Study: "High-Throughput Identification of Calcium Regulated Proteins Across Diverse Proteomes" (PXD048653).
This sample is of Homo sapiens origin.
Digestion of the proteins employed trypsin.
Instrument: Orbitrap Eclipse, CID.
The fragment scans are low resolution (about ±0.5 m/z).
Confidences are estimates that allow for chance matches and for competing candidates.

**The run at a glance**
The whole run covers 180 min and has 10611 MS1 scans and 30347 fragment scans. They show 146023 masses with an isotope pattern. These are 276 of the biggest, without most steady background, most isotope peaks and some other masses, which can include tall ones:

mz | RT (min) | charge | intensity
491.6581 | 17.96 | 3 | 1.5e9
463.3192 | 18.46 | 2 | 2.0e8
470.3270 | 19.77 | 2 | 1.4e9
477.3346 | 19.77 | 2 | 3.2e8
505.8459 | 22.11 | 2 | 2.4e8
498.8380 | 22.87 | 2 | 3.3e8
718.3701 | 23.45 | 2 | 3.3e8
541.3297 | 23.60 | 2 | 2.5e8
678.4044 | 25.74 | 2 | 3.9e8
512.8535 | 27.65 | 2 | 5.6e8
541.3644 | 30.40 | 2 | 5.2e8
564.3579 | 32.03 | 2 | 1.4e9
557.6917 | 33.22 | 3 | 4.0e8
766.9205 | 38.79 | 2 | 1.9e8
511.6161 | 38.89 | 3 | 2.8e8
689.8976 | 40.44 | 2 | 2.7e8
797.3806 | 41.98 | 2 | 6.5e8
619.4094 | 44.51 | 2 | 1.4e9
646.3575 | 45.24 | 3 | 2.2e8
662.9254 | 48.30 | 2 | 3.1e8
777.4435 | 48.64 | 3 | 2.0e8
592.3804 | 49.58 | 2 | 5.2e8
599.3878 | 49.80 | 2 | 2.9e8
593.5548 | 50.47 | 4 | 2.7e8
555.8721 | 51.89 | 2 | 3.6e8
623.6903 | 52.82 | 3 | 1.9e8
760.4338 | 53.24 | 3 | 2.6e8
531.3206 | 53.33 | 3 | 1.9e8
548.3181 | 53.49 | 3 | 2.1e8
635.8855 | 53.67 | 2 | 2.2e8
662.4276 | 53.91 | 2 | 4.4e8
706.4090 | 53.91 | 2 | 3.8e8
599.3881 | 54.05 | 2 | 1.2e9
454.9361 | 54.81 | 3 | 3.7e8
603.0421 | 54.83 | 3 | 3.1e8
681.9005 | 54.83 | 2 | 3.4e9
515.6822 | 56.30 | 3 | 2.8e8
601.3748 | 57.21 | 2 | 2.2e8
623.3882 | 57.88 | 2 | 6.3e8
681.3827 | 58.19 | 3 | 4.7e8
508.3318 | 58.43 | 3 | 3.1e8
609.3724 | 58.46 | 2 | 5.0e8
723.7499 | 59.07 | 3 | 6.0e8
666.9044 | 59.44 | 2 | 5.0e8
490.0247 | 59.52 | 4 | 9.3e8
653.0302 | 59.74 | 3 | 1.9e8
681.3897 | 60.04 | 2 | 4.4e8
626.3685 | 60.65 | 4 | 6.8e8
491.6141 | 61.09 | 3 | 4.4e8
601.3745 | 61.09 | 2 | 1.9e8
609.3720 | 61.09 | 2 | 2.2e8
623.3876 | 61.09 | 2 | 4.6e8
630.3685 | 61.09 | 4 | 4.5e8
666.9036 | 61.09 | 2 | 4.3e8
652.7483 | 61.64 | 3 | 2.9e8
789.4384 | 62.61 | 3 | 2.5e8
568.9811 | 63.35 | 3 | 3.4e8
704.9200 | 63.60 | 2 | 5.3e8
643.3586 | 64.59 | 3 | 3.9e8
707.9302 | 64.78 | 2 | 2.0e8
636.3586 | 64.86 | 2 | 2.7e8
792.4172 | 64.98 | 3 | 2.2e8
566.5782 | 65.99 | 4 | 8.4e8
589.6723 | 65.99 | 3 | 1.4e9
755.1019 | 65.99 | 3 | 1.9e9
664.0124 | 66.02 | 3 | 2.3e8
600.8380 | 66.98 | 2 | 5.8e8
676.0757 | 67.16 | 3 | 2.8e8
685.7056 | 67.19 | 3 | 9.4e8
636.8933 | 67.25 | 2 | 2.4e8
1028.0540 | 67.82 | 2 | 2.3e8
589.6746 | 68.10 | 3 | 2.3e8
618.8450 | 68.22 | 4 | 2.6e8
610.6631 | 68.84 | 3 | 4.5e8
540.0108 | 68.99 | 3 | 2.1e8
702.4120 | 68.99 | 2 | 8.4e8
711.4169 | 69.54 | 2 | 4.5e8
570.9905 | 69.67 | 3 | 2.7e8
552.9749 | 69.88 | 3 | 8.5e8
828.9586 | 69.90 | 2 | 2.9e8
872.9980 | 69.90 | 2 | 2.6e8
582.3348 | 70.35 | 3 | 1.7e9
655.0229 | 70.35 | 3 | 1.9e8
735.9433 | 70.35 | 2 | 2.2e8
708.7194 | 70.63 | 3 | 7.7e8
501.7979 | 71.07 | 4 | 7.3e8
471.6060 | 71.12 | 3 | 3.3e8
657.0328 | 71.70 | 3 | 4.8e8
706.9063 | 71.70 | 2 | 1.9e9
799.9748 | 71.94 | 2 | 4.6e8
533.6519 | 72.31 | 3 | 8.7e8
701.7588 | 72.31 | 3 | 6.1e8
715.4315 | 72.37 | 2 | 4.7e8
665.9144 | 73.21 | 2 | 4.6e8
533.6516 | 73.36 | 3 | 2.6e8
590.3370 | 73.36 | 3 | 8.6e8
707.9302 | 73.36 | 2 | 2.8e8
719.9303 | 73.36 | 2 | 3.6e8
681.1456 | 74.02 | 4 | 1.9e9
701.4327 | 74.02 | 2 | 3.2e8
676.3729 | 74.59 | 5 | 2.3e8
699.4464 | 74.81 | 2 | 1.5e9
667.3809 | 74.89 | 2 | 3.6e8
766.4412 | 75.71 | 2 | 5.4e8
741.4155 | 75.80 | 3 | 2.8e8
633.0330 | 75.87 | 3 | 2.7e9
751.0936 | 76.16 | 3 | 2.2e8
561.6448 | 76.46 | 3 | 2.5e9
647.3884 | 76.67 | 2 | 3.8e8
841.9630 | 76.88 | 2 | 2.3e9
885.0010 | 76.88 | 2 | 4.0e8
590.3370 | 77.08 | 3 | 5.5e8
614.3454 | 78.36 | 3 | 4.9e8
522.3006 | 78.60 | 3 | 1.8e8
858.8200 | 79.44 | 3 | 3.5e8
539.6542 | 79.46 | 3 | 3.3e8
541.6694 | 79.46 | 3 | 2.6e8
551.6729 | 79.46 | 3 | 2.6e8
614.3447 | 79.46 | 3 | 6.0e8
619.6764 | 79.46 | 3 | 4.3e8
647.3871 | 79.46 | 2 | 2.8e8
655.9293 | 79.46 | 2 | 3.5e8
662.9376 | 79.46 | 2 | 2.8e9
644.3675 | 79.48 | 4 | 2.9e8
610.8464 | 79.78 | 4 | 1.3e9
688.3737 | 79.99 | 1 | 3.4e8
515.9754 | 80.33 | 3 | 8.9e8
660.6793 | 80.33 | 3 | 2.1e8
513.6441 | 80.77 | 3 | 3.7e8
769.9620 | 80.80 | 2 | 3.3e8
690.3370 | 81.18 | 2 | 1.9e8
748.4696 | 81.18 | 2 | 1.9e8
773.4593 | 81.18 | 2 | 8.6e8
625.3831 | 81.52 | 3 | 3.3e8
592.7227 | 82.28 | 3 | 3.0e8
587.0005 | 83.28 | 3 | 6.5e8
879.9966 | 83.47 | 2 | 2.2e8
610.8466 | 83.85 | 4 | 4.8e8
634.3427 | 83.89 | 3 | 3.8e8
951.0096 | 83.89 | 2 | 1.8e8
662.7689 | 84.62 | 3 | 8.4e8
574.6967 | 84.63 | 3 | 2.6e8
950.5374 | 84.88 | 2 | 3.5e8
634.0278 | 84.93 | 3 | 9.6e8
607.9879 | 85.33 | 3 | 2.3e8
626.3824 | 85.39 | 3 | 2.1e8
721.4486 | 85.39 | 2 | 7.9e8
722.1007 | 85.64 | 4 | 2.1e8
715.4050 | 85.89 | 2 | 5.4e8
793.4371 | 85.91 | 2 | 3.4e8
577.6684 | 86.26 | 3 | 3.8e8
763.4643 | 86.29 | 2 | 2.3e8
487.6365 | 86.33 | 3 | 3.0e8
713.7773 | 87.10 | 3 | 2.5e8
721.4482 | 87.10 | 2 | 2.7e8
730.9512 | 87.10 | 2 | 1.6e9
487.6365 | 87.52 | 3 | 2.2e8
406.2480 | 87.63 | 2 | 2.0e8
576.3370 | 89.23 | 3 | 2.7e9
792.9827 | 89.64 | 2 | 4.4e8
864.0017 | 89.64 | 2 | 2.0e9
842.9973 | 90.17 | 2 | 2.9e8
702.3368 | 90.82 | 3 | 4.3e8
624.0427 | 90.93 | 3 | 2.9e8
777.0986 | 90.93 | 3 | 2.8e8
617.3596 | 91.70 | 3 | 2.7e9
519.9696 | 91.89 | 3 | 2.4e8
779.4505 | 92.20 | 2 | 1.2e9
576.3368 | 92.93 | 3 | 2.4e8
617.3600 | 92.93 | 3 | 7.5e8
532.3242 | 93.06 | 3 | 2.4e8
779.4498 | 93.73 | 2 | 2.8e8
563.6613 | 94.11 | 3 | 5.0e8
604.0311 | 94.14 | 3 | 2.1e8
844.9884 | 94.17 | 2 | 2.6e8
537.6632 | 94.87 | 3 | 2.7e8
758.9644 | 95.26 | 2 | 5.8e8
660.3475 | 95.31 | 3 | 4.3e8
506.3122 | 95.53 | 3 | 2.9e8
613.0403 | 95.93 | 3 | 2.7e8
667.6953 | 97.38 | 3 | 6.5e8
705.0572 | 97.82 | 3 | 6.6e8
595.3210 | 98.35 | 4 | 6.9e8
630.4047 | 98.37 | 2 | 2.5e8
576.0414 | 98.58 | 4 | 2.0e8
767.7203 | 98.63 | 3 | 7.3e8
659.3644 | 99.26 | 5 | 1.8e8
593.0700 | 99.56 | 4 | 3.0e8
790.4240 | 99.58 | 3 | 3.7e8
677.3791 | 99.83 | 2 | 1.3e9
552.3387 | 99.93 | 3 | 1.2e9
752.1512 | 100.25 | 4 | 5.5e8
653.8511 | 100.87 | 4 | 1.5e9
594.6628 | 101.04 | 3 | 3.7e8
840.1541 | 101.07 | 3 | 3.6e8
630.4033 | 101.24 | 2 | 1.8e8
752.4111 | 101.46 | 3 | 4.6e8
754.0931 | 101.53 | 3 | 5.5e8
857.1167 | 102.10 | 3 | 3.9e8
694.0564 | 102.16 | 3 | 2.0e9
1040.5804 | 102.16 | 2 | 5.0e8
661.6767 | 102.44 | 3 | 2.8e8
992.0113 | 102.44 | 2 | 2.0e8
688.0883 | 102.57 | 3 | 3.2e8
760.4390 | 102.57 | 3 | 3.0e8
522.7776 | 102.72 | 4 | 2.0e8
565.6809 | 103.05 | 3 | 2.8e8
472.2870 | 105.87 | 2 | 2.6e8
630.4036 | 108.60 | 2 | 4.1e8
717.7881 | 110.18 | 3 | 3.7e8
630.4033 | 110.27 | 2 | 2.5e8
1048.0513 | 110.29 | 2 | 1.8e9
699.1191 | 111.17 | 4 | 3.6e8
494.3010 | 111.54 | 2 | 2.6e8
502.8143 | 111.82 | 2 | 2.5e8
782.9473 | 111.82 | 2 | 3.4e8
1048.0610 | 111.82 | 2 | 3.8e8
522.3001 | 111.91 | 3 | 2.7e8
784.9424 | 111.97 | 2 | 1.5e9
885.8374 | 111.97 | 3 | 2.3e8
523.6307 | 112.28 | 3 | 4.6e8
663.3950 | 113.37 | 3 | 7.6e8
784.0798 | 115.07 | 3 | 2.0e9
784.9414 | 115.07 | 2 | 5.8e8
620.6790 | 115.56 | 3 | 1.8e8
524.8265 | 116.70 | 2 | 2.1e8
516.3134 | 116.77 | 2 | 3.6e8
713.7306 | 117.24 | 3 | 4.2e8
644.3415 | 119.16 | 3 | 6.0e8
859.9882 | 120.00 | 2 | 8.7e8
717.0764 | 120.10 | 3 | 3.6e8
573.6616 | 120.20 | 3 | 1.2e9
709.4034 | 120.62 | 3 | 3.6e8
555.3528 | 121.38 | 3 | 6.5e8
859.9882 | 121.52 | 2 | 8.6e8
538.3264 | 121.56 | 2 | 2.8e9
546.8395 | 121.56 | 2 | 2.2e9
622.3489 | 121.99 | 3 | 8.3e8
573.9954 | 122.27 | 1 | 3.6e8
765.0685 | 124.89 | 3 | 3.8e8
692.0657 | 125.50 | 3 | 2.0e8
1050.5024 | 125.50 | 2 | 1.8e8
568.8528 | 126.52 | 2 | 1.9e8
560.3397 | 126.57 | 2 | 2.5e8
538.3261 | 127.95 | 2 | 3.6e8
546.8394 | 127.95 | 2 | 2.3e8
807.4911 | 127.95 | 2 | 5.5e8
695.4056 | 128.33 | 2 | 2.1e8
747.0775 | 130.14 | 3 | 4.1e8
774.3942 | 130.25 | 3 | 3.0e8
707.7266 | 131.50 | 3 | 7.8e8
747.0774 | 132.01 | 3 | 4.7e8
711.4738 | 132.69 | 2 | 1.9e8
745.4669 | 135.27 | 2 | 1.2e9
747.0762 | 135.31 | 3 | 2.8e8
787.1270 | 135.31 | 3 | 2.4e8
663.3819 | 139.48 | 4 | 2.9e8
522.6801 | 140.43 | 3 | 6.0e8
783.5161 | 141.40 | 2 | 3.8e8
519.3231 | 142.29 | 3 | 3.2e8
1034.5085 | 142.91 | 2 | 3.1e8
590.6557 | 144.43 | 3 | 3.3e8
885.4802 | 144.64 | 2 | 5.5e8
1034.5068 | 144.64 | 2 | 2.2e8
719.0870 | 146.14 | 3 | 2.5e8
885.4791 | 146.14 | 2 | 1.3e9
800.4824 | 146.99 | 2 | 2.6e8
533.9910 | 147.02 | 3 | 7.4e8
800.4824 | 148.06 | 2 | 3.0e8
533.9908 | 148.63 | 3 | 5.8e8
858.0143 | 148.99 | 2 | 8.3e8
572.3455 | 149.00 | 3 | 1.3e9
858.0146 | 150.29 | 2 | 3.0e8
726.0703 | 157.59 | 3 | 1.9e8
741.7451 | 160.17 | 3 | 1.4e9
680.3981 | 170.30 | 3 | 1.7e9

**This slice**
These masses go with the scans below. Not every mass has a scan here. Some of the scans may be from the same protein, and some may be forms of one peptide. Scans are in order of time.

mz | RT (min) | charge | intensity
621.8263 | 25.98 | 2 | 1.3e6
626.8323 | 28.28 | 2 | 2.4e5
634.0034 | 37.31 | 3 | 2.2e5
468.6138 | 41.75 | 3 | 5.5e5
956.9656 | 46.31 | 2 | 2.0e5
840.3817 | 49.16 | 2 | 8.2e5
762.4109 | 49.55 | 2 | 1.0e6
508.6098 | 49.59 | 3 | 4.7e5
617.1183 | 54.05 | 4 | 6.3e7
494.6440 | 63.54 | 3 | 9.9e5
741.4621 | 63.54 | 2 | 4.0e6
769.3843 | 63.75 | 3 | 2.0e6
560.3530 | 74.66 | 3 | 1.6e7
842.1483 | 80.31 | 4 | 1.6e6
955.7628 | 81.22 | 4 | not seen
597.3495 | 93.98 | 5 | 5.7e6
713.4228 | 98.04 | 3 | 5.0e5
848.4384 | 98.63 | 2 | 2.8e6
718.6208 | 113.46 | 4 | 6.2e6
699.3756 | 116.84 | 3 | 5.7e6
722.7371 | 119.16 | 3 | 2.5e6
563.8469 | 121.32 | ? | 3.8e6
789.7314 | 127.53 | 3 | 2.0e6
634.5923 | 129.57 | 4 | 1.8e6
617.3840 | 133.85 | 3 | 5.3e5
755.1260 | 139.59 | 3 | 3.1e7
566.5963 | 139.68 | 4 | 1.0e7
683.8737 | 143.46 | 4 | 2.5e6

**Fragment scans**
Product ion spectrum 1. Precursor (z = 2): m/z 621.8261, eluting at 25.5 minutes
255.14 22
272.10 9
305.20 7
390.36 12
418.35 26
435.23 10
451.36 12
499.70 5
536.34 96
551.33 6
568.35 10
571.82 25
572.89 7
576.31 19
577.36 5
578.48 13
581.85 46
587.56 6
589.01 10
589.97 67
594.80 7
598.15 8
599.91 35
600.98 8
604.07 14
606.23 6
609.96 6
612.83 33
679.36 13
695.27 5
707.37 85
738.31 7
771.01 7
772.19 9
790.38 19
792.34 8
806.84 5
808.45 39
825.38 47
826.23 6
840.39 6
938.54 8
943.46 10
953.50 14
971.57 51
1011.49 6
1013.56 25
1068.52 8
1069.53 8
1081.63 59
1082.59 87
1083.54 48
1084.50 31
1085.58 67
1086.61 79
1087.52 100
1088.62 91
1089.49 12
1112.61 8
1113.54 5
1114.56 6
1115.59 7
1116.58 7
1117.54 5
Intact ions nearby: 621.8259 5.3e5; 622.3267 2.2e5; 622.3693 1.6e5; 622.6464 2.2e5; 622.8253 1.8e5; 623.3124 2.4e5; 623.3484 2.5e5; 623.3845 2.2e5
Candidate: [TMTpro]-IC[Carbamidomethyl]ETYPR
ID confidence: 99%
Competing matches: nothing close
Peak annotations: y2 at 272.10; y3 at 435.23; y4 at 536.34; y6 at 825.38; b1 at 418.35; b2 at 578.48; b3 at 707.37; b4 at 808.45; b5 at 971.57; b6 at 1068.52; y2-NH3 at 255.14; b4-H2O at 790.38; b5-H2O at 953.50; a1 at 390.36; a3 at 679.36; prec-H2O 2+ at 612.83; y6 isotope at 826.23

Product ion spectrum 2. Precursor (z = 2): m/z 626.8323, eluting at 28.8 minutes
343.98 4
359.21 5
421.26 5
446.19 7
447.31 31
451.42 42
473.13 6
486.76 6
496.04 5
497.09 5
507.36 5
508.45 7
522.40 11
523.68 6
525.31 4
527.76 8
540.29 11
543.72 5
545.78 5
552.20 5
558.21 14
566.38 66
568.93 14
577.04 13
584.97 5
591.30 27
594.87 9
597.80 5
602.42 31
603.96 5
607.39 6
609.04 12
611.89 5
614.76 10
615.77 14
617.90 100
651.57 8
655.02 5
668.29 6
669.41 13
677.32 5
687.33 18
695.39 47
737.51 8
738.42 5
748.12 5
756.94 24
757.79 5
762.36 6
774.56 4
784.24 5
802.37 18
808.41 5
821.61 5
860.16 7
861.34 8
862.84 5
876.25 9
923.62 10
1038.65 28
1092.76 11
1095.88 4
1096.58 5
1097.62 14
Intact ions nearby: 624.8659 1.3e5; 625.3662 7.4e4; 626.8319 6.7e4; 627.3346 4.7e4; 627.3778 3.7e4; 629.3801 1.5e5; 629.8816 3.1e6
Candidate: TIDDLEDK[TMTpro]
ID confidence: 99%
Competing matches: nothing close
Peak annotations: y1 at 451.42; y2 at 566.38; y3 at 695.39; y4 at 808.41; y5 at 923.62; y6 at 1038.65; b5 at 558.21; b6 at 687.33; b7 at 802.37; y3-H2O at 677.32; b5-H2O at 540.29; b6-H2O at 669.41; prec-H2O 2+ at 617.90

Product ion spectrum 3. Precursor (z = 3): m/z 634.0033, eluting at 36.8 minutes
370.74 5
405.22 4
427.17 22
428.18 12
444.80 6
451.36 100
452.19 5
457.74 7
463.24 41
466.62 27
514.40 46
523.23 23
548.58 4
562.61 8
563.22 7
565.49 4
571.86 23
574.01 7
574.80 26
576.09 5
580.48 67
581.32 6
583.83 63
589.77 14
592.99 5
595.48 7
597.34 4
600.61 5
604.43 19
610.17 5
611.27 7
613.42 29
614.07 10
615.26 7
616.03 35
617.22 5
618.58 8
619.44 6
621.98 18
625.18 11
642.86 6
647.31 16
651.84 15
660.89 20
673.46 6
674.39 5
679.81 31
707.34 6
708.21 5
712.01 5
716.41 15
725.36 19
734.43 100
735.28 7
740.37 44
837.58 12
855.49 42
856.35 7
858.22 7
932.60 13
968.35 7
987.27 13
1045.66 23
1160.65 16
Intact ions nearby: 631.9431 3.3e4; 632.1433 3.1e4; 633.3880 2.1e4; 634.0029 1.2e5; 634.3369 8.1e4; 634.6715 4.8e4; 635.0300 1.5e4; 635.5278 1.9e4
Candidate: [TMTpro]-SAPSSPTLDC[Carbamidomethyl]EK[TMTpro]
ID confidence: 99%
Competing matches: nothing close
Peak annotations: y1 at 451.36; y2 at 580.48; y3 at 740.37; y3 2+ at 370.74; y4 at 855.49; y7 2+ at 583.83; b2 at 463.24; b4 at 647.31; b5 at 734.43; b7 at 932.60; b7 2+ at 466.62; b8 at 1045.66; b8 2+ at 523.23; b9 at 1160.65; b10 2+ at 660.89; b11 2+ at 725.36; y7-H2O 2+ at 574.80; b7-H2O 2+ at 457.74; b8-H2O 2+ at 514.40; b9-H2O 2+ at 571.86; b10-H2O 2+ at 651.84; b5-H2O or b11-H2O 2+ at 716.41; y1 isotope at 452.19; y2 isotope at 581.32; b5 isotope at 735.28; y4 isotope at 856.35

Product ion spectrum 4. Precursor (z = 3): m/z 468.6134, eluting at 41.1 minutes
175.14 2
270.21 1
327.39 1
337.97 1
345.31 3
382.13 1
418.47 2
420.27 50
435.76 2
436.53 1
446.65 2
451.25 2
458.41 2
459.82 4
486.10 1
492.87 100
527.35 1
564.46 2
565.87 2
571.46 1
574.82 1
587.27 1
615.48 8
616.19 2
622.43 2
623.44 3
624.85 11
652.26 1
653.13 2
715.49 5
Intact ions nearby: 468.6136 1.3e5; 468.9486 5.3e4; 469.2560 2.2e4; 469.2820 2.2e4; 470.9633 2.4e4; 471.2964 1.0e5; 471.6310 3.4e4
Candidate: [TMTpro]-DLRQELAVR
ID confidence: 99%
Competing matches: nothing close
Peak annotations: y1 at 175.14; y3 at 345.31; y6 at 715.49; y8 2+ at 492.87; b1 at 420.27; b8 2+ at 615.48

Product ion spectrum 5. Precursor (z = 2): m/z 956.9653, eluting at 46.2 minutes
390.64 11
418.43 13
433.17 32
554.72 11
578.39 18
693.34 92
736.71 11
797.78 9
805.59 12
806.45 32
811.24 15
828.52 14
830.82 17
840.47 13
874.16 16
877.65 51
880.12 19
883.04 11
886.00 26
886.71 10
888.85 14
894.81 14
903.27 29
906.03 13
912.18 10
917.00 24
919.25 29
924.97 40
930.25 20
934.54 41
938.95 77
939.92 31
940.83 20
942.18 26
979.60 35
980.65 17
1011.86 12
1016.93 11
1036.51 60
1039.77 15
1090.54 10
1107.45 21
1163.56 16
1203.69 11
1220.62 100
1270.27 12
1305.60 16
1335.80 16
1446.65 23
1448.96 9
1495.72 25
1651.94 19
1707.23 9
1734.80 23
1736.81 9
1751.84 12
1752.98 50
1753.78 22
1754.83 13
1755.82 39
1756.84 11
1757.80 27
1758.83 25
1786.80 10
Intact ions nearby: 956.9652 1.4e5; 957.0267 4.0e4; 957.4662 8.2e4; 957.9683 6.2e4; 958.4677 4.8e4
Candidate: [TMTpro]-LC[Carbamidomethyl]DLAGPSSTESESR
ID confidence: 99%
Competing matches: nothing close
Peak annotations: y9 at 979.60; y10 at 1036.51; y11 at 1107.45; y12 at 1220.62; y14 at 1495.72; b1 at 418.43; b2 at 578.39; b3 at 693.34; b4 at 806.45; b5 at 877.65; b6 at 934.54; b13 at 1651.94; y11-NH3 at 1090.54; y9 isotope at 980.65

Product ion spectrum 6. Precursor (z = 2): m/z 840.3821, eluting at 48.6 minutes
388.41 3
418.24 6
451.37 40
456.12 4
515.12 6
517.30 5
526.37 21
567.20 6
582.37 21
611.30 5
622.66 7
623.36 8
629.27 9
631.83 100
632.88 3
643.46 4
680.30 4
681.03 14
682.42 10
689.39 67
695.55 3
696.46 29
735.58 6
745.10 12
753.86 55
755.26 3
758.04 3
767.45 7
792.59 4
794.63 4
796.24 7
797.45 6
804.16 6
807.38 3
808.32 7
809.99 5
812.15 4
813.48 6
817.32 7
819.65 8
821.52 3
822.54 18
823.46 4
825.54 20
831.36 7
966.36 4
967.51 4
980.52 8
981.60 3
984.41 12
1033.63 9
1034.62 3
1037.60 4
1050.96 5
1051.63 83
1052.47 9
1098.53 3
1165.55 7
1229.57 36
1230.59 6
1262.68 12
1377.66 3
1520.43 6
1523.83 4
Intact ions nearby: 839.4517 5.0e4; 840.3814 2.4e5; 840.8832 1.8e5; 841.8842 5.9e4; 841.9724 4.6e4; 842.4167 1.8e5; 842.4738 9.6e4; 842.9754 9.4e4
Candidate: [Acetyl]-MEDPNPEENMK[TMTpro]
ID confidence: 99%
Competing matches: nothing close
Peak annotations: y1 at 451.37; y2 at 582.37; y3 at 696.46; y4 at 825.54; y6 at 1051.63; y6 2+ at 526.37; y7 at 1165.55; y8 at 1262.68; y8 2+ at 631.83; y9 at 1377.66; y9 2+ at 689.39; y10 2+ at 753.86; b3 at 418.24; b4 at 515.12; b5 at 629.27; b8 at 984.41; b9 at 1098.53; b10 at 1229.57; y4-H2O at 807.38; y6-H2O at 1033.63; y10-H2O 2+ at 745.10; b5-H2O at 611.30; b8-H2O at 966.36; b8-NH3 at 967.51; y6 isotope at 1052.47; b10 isotope at 1230.59

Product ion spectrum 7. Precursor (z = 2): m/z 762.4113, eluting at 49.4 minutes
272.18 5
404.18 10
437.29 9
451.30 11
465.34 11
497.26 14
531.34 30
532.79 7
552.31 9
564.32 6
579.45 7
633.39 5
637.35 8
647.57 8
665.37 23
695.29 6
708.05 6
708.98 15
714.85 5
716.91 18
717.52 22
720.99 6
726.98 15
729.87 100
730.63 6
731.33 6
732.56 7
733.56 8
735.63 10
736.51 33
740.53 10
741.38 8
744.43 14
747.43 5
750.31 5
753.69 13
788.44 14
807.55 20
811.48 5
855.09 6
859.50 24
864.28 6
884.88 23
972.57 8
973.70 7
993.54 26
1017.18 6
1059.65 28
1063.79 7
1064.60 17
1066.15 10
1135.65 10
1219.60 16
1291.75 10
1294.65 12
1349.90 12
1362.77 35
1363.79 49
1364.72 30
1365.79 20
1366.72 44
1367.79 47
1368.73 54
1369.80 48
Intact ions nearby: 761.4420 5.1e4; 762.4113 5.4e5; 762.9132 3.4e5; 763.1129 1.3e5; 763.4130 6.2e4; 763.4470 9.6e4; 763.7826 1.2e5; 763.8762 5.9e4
Candidate: [TMTpro]-C[Carbamidomethyl]SLAAGEAALTR
ID confidence: 99%
Competing matches: nothing close
Peak annotations: y5 at 531.34; y7 at 717.52; y8 at 788.44; y9 at 859.50; y10 at 972.57; y11 at 1059.65; b1 at 465.34; b2 at 552.31; b3 at 665.37; b4 at 736.51; b5 at 807.55; b7 at 993.54; b8 at 1064.60; b9 at 1135.65; a1 at 437.29; a3 at 637.35; prec-H2O 2+ at 753.69; y10 isotope at 973.70

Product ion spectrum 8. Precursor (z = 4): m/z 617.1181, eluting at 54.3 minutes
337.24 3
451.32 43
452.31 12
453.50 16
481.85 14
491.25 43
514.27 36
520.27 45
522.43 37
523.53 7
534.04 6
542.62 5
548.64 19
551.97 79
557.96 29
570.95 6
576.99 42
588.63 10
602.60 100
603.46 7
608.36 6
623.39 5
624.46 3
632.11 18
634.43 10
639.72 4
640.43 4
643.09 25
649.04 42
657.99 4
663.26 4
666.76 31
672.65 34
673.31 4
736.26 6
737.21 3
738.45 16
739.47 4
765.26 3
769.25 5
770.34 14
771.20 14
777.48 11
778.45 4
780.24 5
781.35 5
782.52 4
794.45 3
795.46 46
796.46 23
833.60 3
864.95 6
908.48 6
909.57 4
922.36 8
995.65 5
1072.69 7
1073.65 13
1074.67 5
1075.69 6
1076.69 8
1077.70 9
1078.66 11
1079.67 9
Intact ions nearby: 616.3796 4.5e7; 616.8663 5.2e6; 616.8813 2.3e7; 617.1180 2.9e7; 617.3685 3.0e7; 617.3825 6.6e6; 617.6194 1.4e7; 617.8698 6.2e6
Candidate: [TMTpro]-IK[TMTpro]SEHPGLSIGDTAK[TMTpro]
ID confidence: 99%
Competing matches: nothing close
Peak annotations: y1 at 451.32; y2 at 522.43; y3 at 623.39; y4 at 738.45; y5 at 795.46; y6 at 908.48; y7 at 995.65; y10 2+ at 632.11; b5 2+ at 602.60; b7 3+ at 453.50; b8 3+ at 491.25; b9 3+ at 520.27; b10 3+ at 557.96; b11 3+ at 576.99; b13 3+ at 649.04; b14 3+ at 672.65; y5-H2O at 777.48; b2-NH3 at 833.60; y1 isotope at 452.31; y2 isotope at 523.53; y4 isotope at 739.47; y5 isotope at 796.46

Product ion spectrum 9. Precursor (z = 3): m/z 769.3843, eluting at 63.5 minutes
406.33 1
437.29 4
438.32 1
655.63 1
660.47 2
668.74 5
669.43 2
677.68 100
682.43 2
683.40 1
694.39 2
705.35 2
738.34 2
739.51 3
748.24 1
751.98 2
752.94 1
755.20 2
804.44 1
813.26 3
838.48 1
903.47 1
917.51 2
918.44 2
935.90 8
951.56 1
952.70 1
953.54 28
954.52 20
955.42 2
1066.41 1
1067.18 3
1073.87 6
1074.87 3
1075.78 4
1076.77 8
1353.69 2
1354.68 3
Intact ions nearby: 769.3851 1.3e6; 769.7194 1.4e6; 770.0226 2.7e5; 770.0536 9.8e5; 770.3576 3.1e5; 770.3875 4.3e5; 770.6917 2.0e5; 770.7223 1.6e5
Candidate: [TMTpro]-TFEGVDPQTTSMRDVYR
ID confidence: 90%
Competing matches: nothing close
Peak annotations: y3 at 437.29; y11 at 1353.69; y11 2+ at 677.68; y14 2+ at 813.26; b1 at 406.33; b3 at 682.43; b4 at 739.51; b6 at 953.54; b14 2+ at 935.90; y3 isotope at 438.32; b3 isotope at 683.40; b6 isotope at 954.52

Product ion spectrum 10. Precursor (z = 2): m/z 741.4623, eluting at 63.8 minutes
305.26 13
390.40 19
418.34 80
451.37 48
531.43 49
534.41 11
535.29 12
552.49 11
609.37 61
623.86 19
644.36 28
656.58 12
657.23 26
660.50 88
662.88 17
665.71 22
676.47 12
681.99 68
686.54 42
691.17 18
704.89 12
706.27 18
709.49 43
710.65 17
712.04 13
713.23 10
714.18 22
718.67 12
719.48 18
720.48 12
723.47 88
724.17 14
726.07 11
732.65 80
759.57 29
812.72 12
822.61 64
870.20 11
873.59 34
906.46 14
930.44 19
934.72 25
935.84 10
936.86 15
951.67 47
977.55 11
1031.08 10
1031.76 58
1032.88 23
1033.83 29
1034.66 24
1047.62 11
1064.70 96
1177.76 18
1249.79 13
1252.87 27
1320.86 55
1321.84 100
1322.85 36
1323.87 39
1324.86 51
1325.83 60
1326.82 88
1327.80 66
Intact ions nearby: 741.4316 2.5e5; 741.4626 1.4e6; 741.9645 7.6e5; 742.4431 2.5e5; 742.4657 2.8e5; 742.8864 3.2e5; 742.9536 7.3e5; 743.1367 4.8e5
Candidate: [TMTpro]-LLEVNGTK[TMTpro]
ID confidence: 99%
Competing matches: nothing close
Peak annotations: y1 at 451.37; y2 at 552.49; y3 at 609.37; y4 at 723.47; y5 at 822.61; y6 at 951.67; y7 at 1064.70; b1 at 418.34; b2 at 531.43; b3 at 660.50; b4 at 759.57; b5 at 873.59; b7 at 1031.76; y2-H2O at 534.41; y7-NH3 at 1047.62; a1 at 390.40; prec-H2O 2+ at 732.65; b7 isotope at 1032.88

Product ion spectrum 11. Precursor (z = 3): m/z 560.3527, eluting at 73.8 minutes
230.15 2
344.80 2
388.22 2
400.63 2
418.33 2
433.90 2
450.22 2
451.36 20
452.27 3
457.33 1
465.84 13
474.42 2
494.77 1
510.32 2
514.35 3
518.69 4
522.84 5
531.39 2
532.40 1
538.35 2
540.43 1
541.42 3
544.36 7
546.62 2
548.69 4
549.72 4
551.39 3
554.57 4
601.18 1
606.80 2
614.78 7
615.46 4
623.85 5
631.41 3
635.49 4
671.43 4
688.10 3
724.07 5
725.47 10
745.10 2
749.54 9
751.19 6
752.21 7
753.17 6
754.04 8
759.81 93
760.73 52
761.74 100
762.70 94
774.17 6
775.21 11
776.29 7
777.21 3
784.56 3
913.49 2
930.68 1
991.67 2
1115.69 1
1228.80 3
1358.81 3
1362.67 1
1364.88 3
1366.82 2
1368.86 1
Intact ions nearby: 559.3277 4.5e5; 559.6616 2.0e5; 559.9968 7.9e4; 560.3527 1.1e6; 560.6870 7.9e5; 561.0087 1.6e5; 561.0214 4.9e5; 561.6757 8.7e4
Candidate: [TMTpro]-LNRIENALK[TMTpro]
ID confidence: 90%
Competing matches: nothing close
Peak annotations: y1 at 451.36; y3 at 635.49; y4 at 749.54; y6 at 991.67; y8 2+ at 631.41; b3 2+ at 344.80; b5 2+ at 465.84; b6 2+ at 522.84; b7 at 1115.69; b8 at 1228.80; b8 2+ at 614.78; b3-NH3 at 671.43; b4-NH3 at 784.56; prec-H2O 3+ at 554.57; y1 isotope at 452.27

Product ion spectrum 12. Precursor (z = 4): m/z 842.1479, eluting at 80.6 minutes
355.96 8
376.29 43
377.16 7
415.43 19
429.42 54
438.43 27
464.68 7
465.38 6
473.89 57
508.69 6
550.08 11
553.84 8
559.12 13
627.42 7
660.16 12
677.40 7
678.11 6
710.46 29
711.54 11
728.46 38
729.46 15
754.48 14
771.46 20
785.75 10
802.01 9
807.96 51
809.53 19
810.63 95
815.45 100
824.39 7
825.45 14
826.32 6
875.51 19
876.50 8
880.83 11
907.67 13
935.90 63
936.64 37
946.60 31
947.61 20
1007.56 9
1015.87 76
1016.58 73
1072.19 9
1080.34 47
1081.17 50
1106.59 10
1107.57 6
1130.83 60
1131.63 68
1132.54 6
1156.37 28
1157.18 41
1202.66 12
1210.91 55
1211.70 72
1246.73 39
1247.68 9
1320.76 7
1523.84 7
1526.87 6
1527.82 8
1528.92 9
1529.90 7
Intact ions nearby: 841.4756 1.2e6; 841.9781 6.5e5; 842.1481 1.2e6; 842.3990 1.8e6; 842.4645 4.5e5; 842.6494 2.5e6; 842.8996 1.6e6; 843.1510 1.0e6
Candidate: [TMTpro]-APPGTFAC[Carbamidomethyl]TEC[Carbamidomethyl]GQDFAQEAGLHQHYIR
ID confidence: 90%
Competing matches: nothing close
Peak annotations: y13 2+ at 785.75; y16 2+ at 935.90; y17 2+ at 1015.87; y17 3+ at 677.40; y18 2+ at 1080.34; y19 2+ at 1130.83; y19 3+ at 754.48; y20 2+ at 1210.91; b1 at 376.29; b4 at 627.42; b5 at 728.46; b6 at 875.51; b6 2+ at 438.43; b7 at 946.60; b8 at 1106.59; b8 2+ at 553.84; b17 2+ at 1072.19; b5-H2O at 710.46; b1 isotope at 377.16; b5-H2O isotope at 711.54; b5 isotope at 729.46; b6 isotope at 876.50; b7 isotope at 947.61; b8 isotope at 1107.57

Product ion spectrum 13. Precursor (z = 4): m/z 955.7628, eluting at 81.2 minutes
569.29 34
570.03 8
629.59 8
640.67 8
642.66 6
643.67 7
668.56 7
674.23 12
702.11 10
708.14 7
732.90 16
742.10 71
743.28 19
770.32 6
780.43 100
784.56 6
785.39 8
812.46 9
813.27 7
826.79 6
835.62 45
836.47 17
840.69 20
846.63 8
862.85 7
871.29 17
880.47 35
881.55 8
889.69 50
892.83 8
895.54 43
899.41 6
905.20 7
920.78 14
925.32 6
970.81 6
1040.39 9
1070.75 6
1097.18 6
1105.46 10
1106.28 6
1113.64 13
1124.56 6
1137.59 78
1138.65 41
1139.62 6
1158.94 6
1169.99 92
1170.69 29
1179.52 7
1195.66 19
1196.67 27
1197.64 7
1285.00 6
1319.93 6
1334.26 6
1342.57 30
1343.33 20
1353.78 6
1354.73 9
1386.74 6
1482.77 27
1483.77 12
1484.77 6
Candidate: [TMTpro]-SHGPAAK[TMTpro]PTLPVATTTAQPTFPC[Carbamidomethyl]PDC[Carbamidomethyl]GK[TMTpro]
ID confidence: 90%
Competing matches: nothing close
Peak annotations: y3 at 668.56; y5 at 880.47; y6 at 1040.39; y7 at 1137.59; y7 2+ at 569.29; y10 at 1482.77; y10 2+ at 742.10; b7 2+ at 629.59; b8 at 1354.73; b10 2+ at 785.39; b18 2+ at 1169.99; b18 3+ at 780.43; b21 2+ at 1342.57; b21 3+ at 895.54; y5 isotope at 881.55; y7 isotope at 1138.65; y10 isotope at 1483.77

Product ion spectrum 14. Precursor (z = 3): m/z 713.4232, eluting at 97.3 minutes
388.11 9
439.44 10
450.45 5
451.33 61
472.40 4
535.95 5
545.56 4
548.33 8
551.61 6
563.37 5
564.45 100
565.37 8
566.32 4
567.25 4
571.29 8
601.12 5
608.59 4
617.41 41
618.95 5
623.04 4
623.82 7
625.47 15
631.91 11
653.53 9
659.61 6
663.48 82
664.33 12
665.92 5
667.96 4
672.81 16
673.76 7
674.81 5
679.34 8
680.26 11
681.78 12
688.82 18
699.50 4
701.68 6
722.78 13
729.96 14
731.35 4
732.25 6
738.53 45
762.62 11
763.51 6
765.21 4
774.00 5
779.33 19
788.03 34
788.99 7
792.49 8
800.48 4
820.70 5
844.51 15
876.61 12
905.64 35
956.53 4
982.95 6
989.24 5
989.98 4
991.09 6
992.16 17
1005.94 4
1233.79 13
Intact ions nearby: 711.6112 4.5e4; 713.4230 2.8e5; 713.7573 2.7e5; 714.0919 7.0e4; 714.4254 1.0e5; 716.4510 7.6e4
Candidate: ILMDK[TMTpro]PEMNVVLK[TMTpro]
ID confidence: 99%
Competing matches: nothing close
Peak annotations: y1 at 451.33; y2 at 564.45; y3 at 663.48; y4 at 762.62; y5 at 876.61; y8 at 1233.79; y8 2+ at 617.41; y11 2+ at 956.53; b5 at 905.64; b8 2+ at 631.91; b9 2+ at 688.82; b10 2+ at 738.53; b11 2+ at 788.03; b12 2+ at 844.51; y2 isotope at 565.37; y3 isotope at 664.33; y4 isotope at 763.51

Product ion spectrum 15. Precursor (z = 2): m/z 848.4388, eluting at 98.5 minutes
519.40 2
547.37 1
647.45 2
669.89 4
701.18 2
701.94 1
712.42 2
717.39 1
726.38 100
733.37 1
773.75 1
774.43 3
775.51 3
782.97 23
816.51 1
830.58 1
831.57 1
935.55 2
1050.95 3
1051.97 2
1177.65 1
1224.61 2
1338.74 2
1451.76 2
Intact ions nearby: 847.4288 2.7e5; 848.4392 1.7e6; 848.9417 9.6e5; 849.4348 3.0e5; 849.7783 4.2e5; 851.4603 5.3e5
Candidate: [TMTpro]-TIQQC[Carbamidomethyl]C[Carbamidomethyl]ENILL
ID confidence: 90%
Competing matches: nothing close
Peak annotations: b2 at 519.40; b3 at 647.45; b4 at 775.51; b5 at 935.55; b7 at 1224.61; b9 at 1451.76; b10 2+ at 782.97

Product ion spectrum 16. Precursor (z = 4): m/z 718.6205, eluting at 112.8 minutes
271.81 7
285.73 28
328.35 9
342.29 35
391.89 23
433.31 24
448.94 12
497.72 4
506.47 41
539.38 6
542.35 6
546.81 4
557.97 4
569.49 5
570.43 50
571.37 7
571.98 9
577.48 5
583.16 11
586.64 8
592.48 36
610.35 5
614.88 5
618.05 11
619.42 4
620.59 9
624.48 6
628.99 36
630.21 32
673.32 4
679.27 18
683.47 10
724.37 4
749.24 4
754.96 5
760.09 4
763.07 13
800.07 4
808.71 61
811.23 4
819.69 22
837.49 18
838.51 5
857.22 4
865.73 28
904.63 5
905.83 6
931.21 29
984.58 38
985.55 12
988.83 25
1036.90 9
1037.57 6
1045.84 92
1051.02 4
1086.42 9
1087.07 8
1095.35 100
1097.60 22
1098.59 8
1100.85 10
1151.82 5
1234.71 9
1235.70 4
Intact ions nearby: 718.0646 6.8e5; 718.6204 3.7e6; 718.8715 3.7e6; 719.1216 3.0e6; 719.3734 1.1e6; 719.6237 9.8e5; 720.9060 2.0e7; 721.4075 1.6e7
Candidate: [TMTpro]-QHIVNDMNPGNLHLFINAYNSR
ID confidence: 99%
Competing matches: nothing close
Peak annotations: y4 at 539.38; y5 at 610.35; y6 at 724.37; y7 at 837.49; y8 at 984.58; y9 at 1097.60; y10 at 1234.71; y10 2+ at 618.05; y13 2+ at 760.09; y14 2+ at 808.71; y15 2+ at 865.73; y16 2+ at 931.21; y17 2+ at 988.83; y18 2+ at 1045.84; y19 2+ at 1095.35; y20 2+ at 1151.82; b1 at 433.31; b2 at 570.43; b2 2+ at 285.73; b3 at 683.47; b3 2+ at 342.29; b4 2+ at 391.89; b5 2+ at 448.94; b6 2+ at 506.47; b7 2+ at 571.98; b8 2+ at 628.99; b11 2+ at 763.07; b12 2+ at 819.69; b13 3+ at 592.48; b15 3+ at 679.27; a2 at 542.35; b2 isotope at 571.37; y7 isotope at 838.51; y8 isotope at 985.55; y9 isotope at 1098.59; y10 isotope at 1235.70

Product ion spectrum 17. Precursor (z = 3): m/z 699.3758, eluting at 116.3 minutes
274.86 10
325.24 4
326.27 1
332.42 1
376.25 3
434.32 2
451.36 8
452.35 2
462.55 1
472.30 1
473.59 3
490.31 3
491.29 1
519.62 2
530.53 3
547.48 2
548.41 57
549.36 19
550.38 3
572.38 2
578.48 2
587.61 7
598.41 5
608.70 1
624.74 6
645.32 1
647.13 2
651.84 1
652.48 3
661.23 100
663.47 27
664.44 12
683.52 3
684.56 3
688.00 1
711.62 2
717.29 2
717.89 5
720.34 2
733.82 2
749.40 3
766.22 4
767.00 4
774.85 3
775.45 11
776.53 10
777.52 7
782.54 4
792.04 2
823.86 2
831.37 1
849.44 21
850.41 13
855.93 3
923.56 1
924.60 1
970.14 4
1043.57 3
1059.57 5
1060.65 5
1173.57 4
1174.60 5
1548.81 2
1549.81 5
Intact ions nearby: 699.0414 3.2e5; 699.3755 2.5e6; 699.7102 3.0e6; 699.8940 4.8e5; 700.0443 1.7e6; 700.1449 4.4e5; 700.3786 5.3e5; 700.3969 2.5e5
Candidate: [TMTpro]-EGGGDEPLNFLDPK[TMTpro]
ID confidence: 99%
Competing matches: nothing close
Peak annotations: y1 at 451.36; y2 at 548.41; y3 at 663.47; y4 at 776.53; y5 at 923.56; b1 at 434.32; b5 at 720.34; b6 at 849.44; b8 at 1059.57; b9 at 1173.57; b10 2+ at 661.23; y2 2+ or b3 2+ at 274.86; y1 isotope at 452.35; y2 isotope at 549.36; y3 isotope at 664.44; b6 isotope at 850.41

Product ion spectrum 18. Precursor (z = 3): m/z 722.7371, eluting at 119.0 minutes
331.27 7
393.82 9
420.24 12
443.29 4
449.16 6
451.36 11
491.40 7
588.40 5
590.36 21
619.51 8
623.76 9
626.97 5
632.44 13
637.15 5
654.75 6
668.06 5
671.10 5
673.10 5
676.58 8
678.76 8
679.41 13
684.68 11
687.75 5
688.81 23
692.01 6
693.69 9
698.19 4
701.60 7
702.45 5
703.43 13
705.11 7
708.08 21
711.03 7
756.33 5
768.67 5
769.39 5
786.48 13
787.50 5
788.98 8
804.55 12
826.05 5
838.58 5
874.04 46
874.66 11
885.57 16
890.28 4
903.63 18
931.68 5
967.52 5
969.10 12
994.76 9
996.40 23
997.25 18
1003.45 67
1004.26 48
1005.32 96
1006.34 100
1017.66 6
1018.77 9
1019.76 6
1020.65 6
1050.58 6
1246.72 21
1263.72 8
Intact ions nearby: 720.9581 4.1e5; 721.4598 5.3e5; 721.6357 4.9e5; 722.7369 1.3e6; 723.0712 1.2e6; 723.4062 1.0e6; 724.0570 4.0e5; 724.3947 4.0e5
Candidate: [TMTpro]-DAVITVPVFFNQAERR
ID confidence: 99%
Competing matches: nothing close
Peak annotations: y2 at 331.27; y10 at 1263.72; y10 2+ at 632.44; y13 2+ at 788.98; y14 2+ at 838.58; y15 2+ at 874.04; b1 at 420.24; b2 at 491.40; b3 at 590.36; b4 at 703.43; b5 at 804.55; b6 at 903.63; b9 at 1246.72; b15 2+ at 996.40; y3-NH3 at 443.29; b5-H2O at 786.48; b6-H2O at 885.57; b5-H2O isotope at 787.50

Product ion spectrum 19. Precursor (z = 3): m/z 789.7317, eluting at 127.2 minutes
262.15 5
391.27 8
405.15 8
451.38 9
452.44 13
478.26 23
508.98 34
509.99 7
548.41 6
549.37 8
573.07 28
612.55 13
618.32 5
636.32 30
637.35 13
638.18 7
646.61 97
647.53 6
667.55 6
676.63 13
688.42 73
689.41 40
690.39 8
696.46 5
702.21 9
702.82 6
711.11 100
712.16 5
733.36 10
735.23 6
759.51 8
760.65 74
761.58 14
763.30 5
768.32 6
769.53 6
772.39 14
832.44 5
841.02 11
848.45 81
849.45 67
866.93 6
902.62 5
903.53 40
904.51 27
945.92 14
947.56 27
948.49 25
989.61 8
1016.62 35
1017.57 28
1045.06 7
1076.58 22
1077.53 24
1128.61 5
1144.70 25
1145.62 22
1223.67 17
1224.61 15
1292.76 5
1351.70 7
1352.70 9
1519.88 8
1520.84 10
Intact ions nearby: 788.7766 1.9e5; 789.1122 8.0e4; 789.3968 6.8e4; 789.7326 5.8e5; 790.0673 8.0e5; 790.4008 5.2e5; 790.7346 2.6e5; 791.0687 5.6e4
Candidate: [TMTpro]-EDSPGLLQFEVC[Carbamidomethyl]PLSESR
ID confidence: 99%
Competing matches: nothing close
Peak annotations: y2 at 262.15; y3 at 391.27; y4 at 478.26; y6 at 688.42; y7 at 848.45; y8 at 947.56; y9 at 1076.58; y10 at 1223.67; y10 2+ at 612.55; y11 at 1351.70; y11 2+ at 676.63; b2 at 549.37; b3 at 636.32; b4 at 733.36; b6 at 903.53; b6 2+ at 452.44; b7 at 1016.62; b7 2+ at 508.98; b8 at 1144.70; b8 2+ at 573.07; b9 2+ at 646.61; b10 2+ at 711.11; b11 at 1519.88; b11 2+ at 760.65; b14 2+ at 945.92; y11-H2O 2+ at 667.55; b3-H2O at 618.32; b5-H2O at 772.39; b10-H2O 2+ at 702.21; b3 isotope at 637.35; y6 isotope at 689.41; b6 isotope at 904.51; b7 isotope at 1017.57; b8 isotope at 1145.62; y10 isotope at 1224.61

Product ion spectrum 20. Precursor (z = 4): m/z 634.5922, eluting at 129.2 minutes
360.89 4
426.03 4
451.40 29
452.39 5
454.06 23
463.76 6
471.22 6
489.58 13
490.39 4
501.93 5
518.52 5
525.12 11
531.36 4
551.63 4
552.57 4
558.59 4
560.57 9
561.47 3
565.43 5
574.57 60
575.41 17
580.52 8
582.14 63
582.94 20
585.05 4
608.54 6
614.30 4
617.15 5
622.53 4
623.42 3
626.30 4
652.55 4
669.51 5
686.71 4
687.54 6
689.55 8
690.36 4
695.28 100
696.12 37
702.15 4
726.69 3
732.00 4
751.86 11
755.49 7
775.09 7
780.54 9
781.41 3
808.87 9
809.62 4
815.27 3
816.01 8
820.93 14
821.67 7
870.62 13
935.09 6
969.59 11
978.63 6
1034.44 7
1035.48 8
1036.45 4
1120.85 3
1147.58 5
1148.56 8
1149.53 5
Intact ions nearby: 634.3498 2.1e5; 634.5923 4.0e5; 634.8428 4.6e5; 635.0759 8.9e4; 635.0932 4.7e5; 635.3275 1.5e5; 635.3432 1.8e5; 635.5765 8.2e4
Candidate: TIQQC[Carbamidomethyl]C[Carbamidomethyl]ENILLNAAWLK[TMTpro]R
ID confidence: 99%
Competing matches: nothing close
Peak annotations: y5 2+ at 489.58; y6 2+ at 525.12; y7 2+ at 582.14; y9 2+ at 695.28; y10 2+ at 751.86; y11 2+ at 808.87; b4 at 471.22; b8 at 1034.44; b9 at 1147.58; b9 2+ at 574.57; b5-NH3 at 614.30; y4 2+ or b4-NH3 at 454.06

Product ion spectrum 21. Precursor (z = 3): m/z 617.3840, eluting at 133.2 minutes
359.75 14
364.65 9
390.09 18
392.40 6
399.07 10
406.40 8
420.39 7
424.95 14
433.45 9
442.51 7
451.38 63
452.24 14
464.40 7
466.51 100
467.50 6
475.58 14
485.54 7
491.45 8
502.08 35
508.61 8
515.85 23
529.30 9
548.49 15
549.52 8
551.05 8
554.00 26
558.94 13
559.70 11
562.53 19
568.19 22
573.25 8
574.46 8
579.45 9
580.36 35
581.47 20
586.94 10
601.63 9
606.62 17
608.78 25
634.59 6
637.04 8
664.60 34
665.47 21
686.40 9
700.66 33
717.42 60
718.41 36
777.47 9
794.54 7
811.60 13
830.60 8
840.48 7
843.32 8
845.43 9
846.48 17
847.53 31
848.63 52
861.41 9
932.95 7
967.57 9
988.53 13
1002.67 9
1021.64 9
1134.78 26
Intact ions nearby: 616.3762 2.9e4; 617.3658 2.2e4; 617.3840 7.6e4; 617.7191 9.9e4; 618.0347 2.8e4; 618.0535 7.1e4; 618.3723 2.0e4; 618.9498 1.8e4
Candidate: [TMTpro]-FIVLATALHEK[TMTpro]
ID confidence: 99%
Competing matches: nothing close
Peak annotations: y1 at 451.38; y2 at 580.36; y3 at 717.42; y6 at 1002.67; y6 2+ at 502.08; b3 at 664.60; b4 at 777.47; b5 at 848.63; b5 2+ at 424.95; b6 2+ at 475.58; b10 2+ at 700.66; y5-H2O 2+ at 442.51; y9-H2O 2+ at 634.59; b6-H2O 2+ at 466.51; y4 or b5-H2O at 830.60; y3 isotope at 718.41

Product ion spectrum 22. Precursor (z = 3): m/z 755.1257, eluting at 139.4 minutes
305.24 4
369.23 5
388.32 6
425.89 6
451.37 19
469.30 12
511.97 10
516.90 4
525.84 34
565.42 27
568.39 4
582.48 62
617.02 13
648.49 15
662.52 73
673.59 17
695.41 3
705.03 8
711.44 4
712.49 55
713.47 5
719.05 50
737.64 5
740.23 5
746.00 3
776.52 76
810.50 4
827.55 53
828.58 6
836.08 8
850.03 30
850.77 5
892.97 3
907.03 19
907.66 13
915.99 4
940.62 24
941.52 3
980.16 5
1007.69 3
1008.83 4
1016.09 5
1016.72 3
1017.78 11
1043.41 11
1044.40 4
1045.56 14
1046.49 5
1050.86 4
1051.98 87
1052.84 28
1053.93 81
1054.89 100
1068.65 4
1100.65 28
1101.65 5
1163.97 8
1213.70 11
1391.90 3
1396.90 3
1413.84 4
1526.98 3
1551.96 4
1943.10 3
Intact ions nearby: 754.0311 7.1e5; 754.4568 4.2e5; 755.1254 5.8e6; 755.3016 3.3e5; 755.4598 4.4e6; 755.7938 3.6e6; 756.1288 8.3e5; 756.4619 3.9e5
Candidate: [TMTpro]-K[TMTpro]LSLLC[Carbamidomethyl]IDFNK[TMTpro]
ID confidence: 99%
Competing matches: nothing close
Peak annotations: y1 at 451.37; y2 at 565.42; y3 at 712.49; y4 at 827.55; y5 at 940.62; y6 at 1100.65; y7 at 1213.70; y9 at 1413.84; y10 at 1526.98; b1 at 737.64; b1 2+ at 369.23; b2 at 850.77; b2 2+ at 425.89; b3 2+ at 469.30; b4 at 1050.86; b4 2+ at 525.84; b5 at 1163.97; b5 2+ at 582.48; b6 2+ at 662.52; b7 2+ at 719.05; b8 at 1551.96; b8 2+ at 776.52; b9 2+ at 850.03; b10 2+ at 907.03; y3-NH3 at 695.41; y4-NH3 at 810.50; y9-NH3 at 1396.90; y3 isotope at 713.47; y4 isotope at 828.58; y5 isotope at 941.52; y6 isotope at 1101.65

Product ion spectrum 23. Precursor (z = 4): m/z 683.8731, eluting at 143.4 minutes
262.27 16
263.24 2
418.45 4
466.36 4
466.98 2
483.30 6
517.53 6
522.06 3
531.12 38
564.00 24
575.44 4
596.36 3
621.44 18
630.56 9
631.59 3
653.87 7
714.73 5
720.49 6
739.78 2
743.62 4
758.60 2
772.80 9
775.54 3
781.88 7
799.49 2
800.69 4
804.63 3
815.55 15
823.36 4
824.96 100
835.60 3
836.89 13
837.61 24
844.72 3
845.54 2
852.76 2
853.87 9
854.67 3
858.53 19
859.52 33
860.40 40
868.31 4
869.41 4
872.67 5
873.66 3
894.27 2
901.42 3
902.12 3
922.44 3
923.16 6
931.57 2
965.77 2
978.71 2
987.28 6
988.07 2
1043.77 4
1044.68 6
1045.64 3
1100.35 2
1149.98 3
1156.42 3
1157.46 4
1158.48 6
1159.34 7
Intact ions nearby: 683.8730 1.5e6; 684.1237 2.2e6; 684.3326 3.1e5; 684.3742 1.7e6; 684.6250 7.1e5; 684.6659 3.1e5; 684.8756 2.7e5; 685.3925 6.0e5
Candidate: [TMTpro]-LVIIEGDLERTEERAELAESR
ID confidence: 99%
Competing matches: nothing close
Peak annotations: y2 at 262.27; y5 at 575.44; y7 at 775.54; y8 at 931.57; y8 2+ at 466.36; y9 2+ at 531.12; y14 3+ at 564.00; y16 3+ at 621.44; b1 at 418.45; b2 at 517.53; b3 at 630.56; b4 at 743.62; b5 at 872.67; b7 at 1044.68; b20 3+ at 853.87; a5 at 844.72; b11 2+ or y20 3+ at 772.80; b3 isotope at 631.59; b5 isotope at 873.66; b7 isotope at 1045.64

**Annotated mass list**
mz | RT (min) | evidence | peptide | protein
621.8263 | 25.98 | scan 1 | [TMTpro]-IC[Carbamidomethyl]ETYPR | MTMR6
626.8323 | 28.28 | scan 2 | TIDDLEDK[TMTpro] | TPM3
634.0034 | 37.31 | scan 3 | [TMTpro]-SAPSSPTLDC[Carbamidomethyl]EK[TMTpro] | NDEL1
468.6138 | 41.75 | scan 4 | [TMTpro]-DLRQELAVR | NDEL1
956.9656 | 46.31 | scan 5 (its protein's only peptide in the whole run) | [TMTpro]-LC[Carbamidomethyl]DLAGPSSTESESR | ARFGEF3 (rests on one peptide)
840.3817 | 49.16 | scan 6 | [Acetyl]-MEDPNPEENMK[TMTpro] | ZNF576
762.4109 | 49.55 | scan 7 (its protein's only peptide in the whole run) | [TMTpro]-C[Carbamidomethyl]SLAAGEAALTR | DYNC2I2 (rests on one peptide)
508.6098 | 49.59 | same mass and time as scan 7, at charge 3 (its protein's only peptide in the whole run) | [TMTpro]-C[Carbamidomethyl]SLAAGEAALTR | DYNC2I2 (rests on one peptide)
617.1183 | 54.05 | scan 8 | [TMTpro]-IK[TMTpro]SEHPGLSIGDTAK[TMTpro] | HMGB2
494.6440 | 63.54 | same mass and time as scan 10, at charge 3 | [TMTpro]-LLEVNGTK[TMTpro] | MTMR6
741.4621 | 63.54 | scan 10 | [TMTpro]-LLEVNGTK[TMTpro] | MTMR6
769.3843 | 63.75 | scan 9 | [TMTpro]-TFEGVDPQTTSMRDVYR | GDI1
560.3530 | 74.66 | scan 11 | [TMTpro]-LNRIENALK[TMTpro] | SRP72
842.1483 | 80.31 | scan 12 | [TMTpro]-APPGTFAC[Carbamidomethyl]TEC[Carbamidomethyl]GQDFAQEAGLHQHYIR | ZNF576
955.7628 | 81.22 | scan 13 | [TMTpro]-SHGPAAK[TMTpro]PTLPVATTTAQPTFPC[Carbamidomethyl]PDC[Carbamidomethyl]GK[TMTpro] | ZNF576
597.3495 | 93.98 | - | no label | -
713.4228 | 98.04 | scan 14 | ILMDK[TMTpro]PEMNVVLK[TMTpro] | NPEPPS
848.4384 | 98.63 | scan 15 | [TMTpro]-TIQQC[Carbamidomethyl]C[Carbamidomethyl]ENILL | NPEPPS
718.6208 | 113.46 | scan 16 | [TMTpro]-QHIVNDMNPGNLHLFINAYNSR | NDRG1
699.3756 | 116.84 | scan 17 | [TMTpro]-EGGGDEPLNFLDPK[TMTpro] | RRP12
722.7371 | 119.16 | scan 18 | [TMTpro]-DAVITVPVFFNQAERR | HYOU1
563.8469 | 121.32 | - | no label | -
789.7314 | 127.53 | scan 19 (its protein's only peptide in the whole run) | [TMTpro]-EDSPGLLQFEVC[Carbamidomethyl]PLSESR | MED1 (rests on one peptide)
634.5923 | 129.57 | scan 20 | TIQQC[Carbamidomethyl]C[Carbamidomethyl]ENILLNAAWLK[TMTpro]R | NPEPPS
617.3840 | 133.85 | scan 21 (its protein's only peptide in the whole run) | [TMTpro]-FIVLATALHEK[TMTpro] | ARHGEF10 (rests on one peptide)
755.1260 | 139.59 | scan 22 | [TMTpro]-K[TMTpro]LSLLC[Carbamidomethyl]IDFNK[TMTpro] | THOP1
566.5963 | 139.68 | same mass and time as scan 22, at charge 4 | [TMTpro]-K[TMTpro]LSLLC[Carbamidomethyl]IDFNK[TMTpro] | THOP1
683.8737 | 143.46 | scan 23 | [TMTpro]-LVIIEGDLERTEERAELAESR | TPM3 (or a close relative)

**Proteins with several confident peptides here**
- Scans 1 and 10: 2 peptides of Phosphatidylinositol-3,5-bisphosphate 3-phosphatase MTMR6 (MTMR6, Q9Y217). These scans cover residues 155-161 and 284-291 of its 621 residues.
- Scans 2 and 23: 2 peptides of Isoform 2 of Tropomyosin alpha-3 chain (TPM3, P06753-2). These scans cover residues 133-153 and 216-223 of its 248 residues. 1 of the peptides could also come from a close relative.
- Scans 3 and 4: 2 peptides of Nuclear distribution protein nudE-like 1 (NDEL1, Q9GZM8). These scans cover residues 176-184 and 194-205 of its 345 residues.
- Scans 6, 12 and 13: 3 peptides of Zinc finger protein 576 (ZNF576, Q9H609). These scans cover residues 1-11, 92-119 and 138-164 of its 170 residues.
- Scans 14, 15 and 20: 3 peptides of Puromycin-sensitive aminopeptidase (NPEPPS, P55786). These scans cover residues 559-571 and 883-900 of its 919 residues.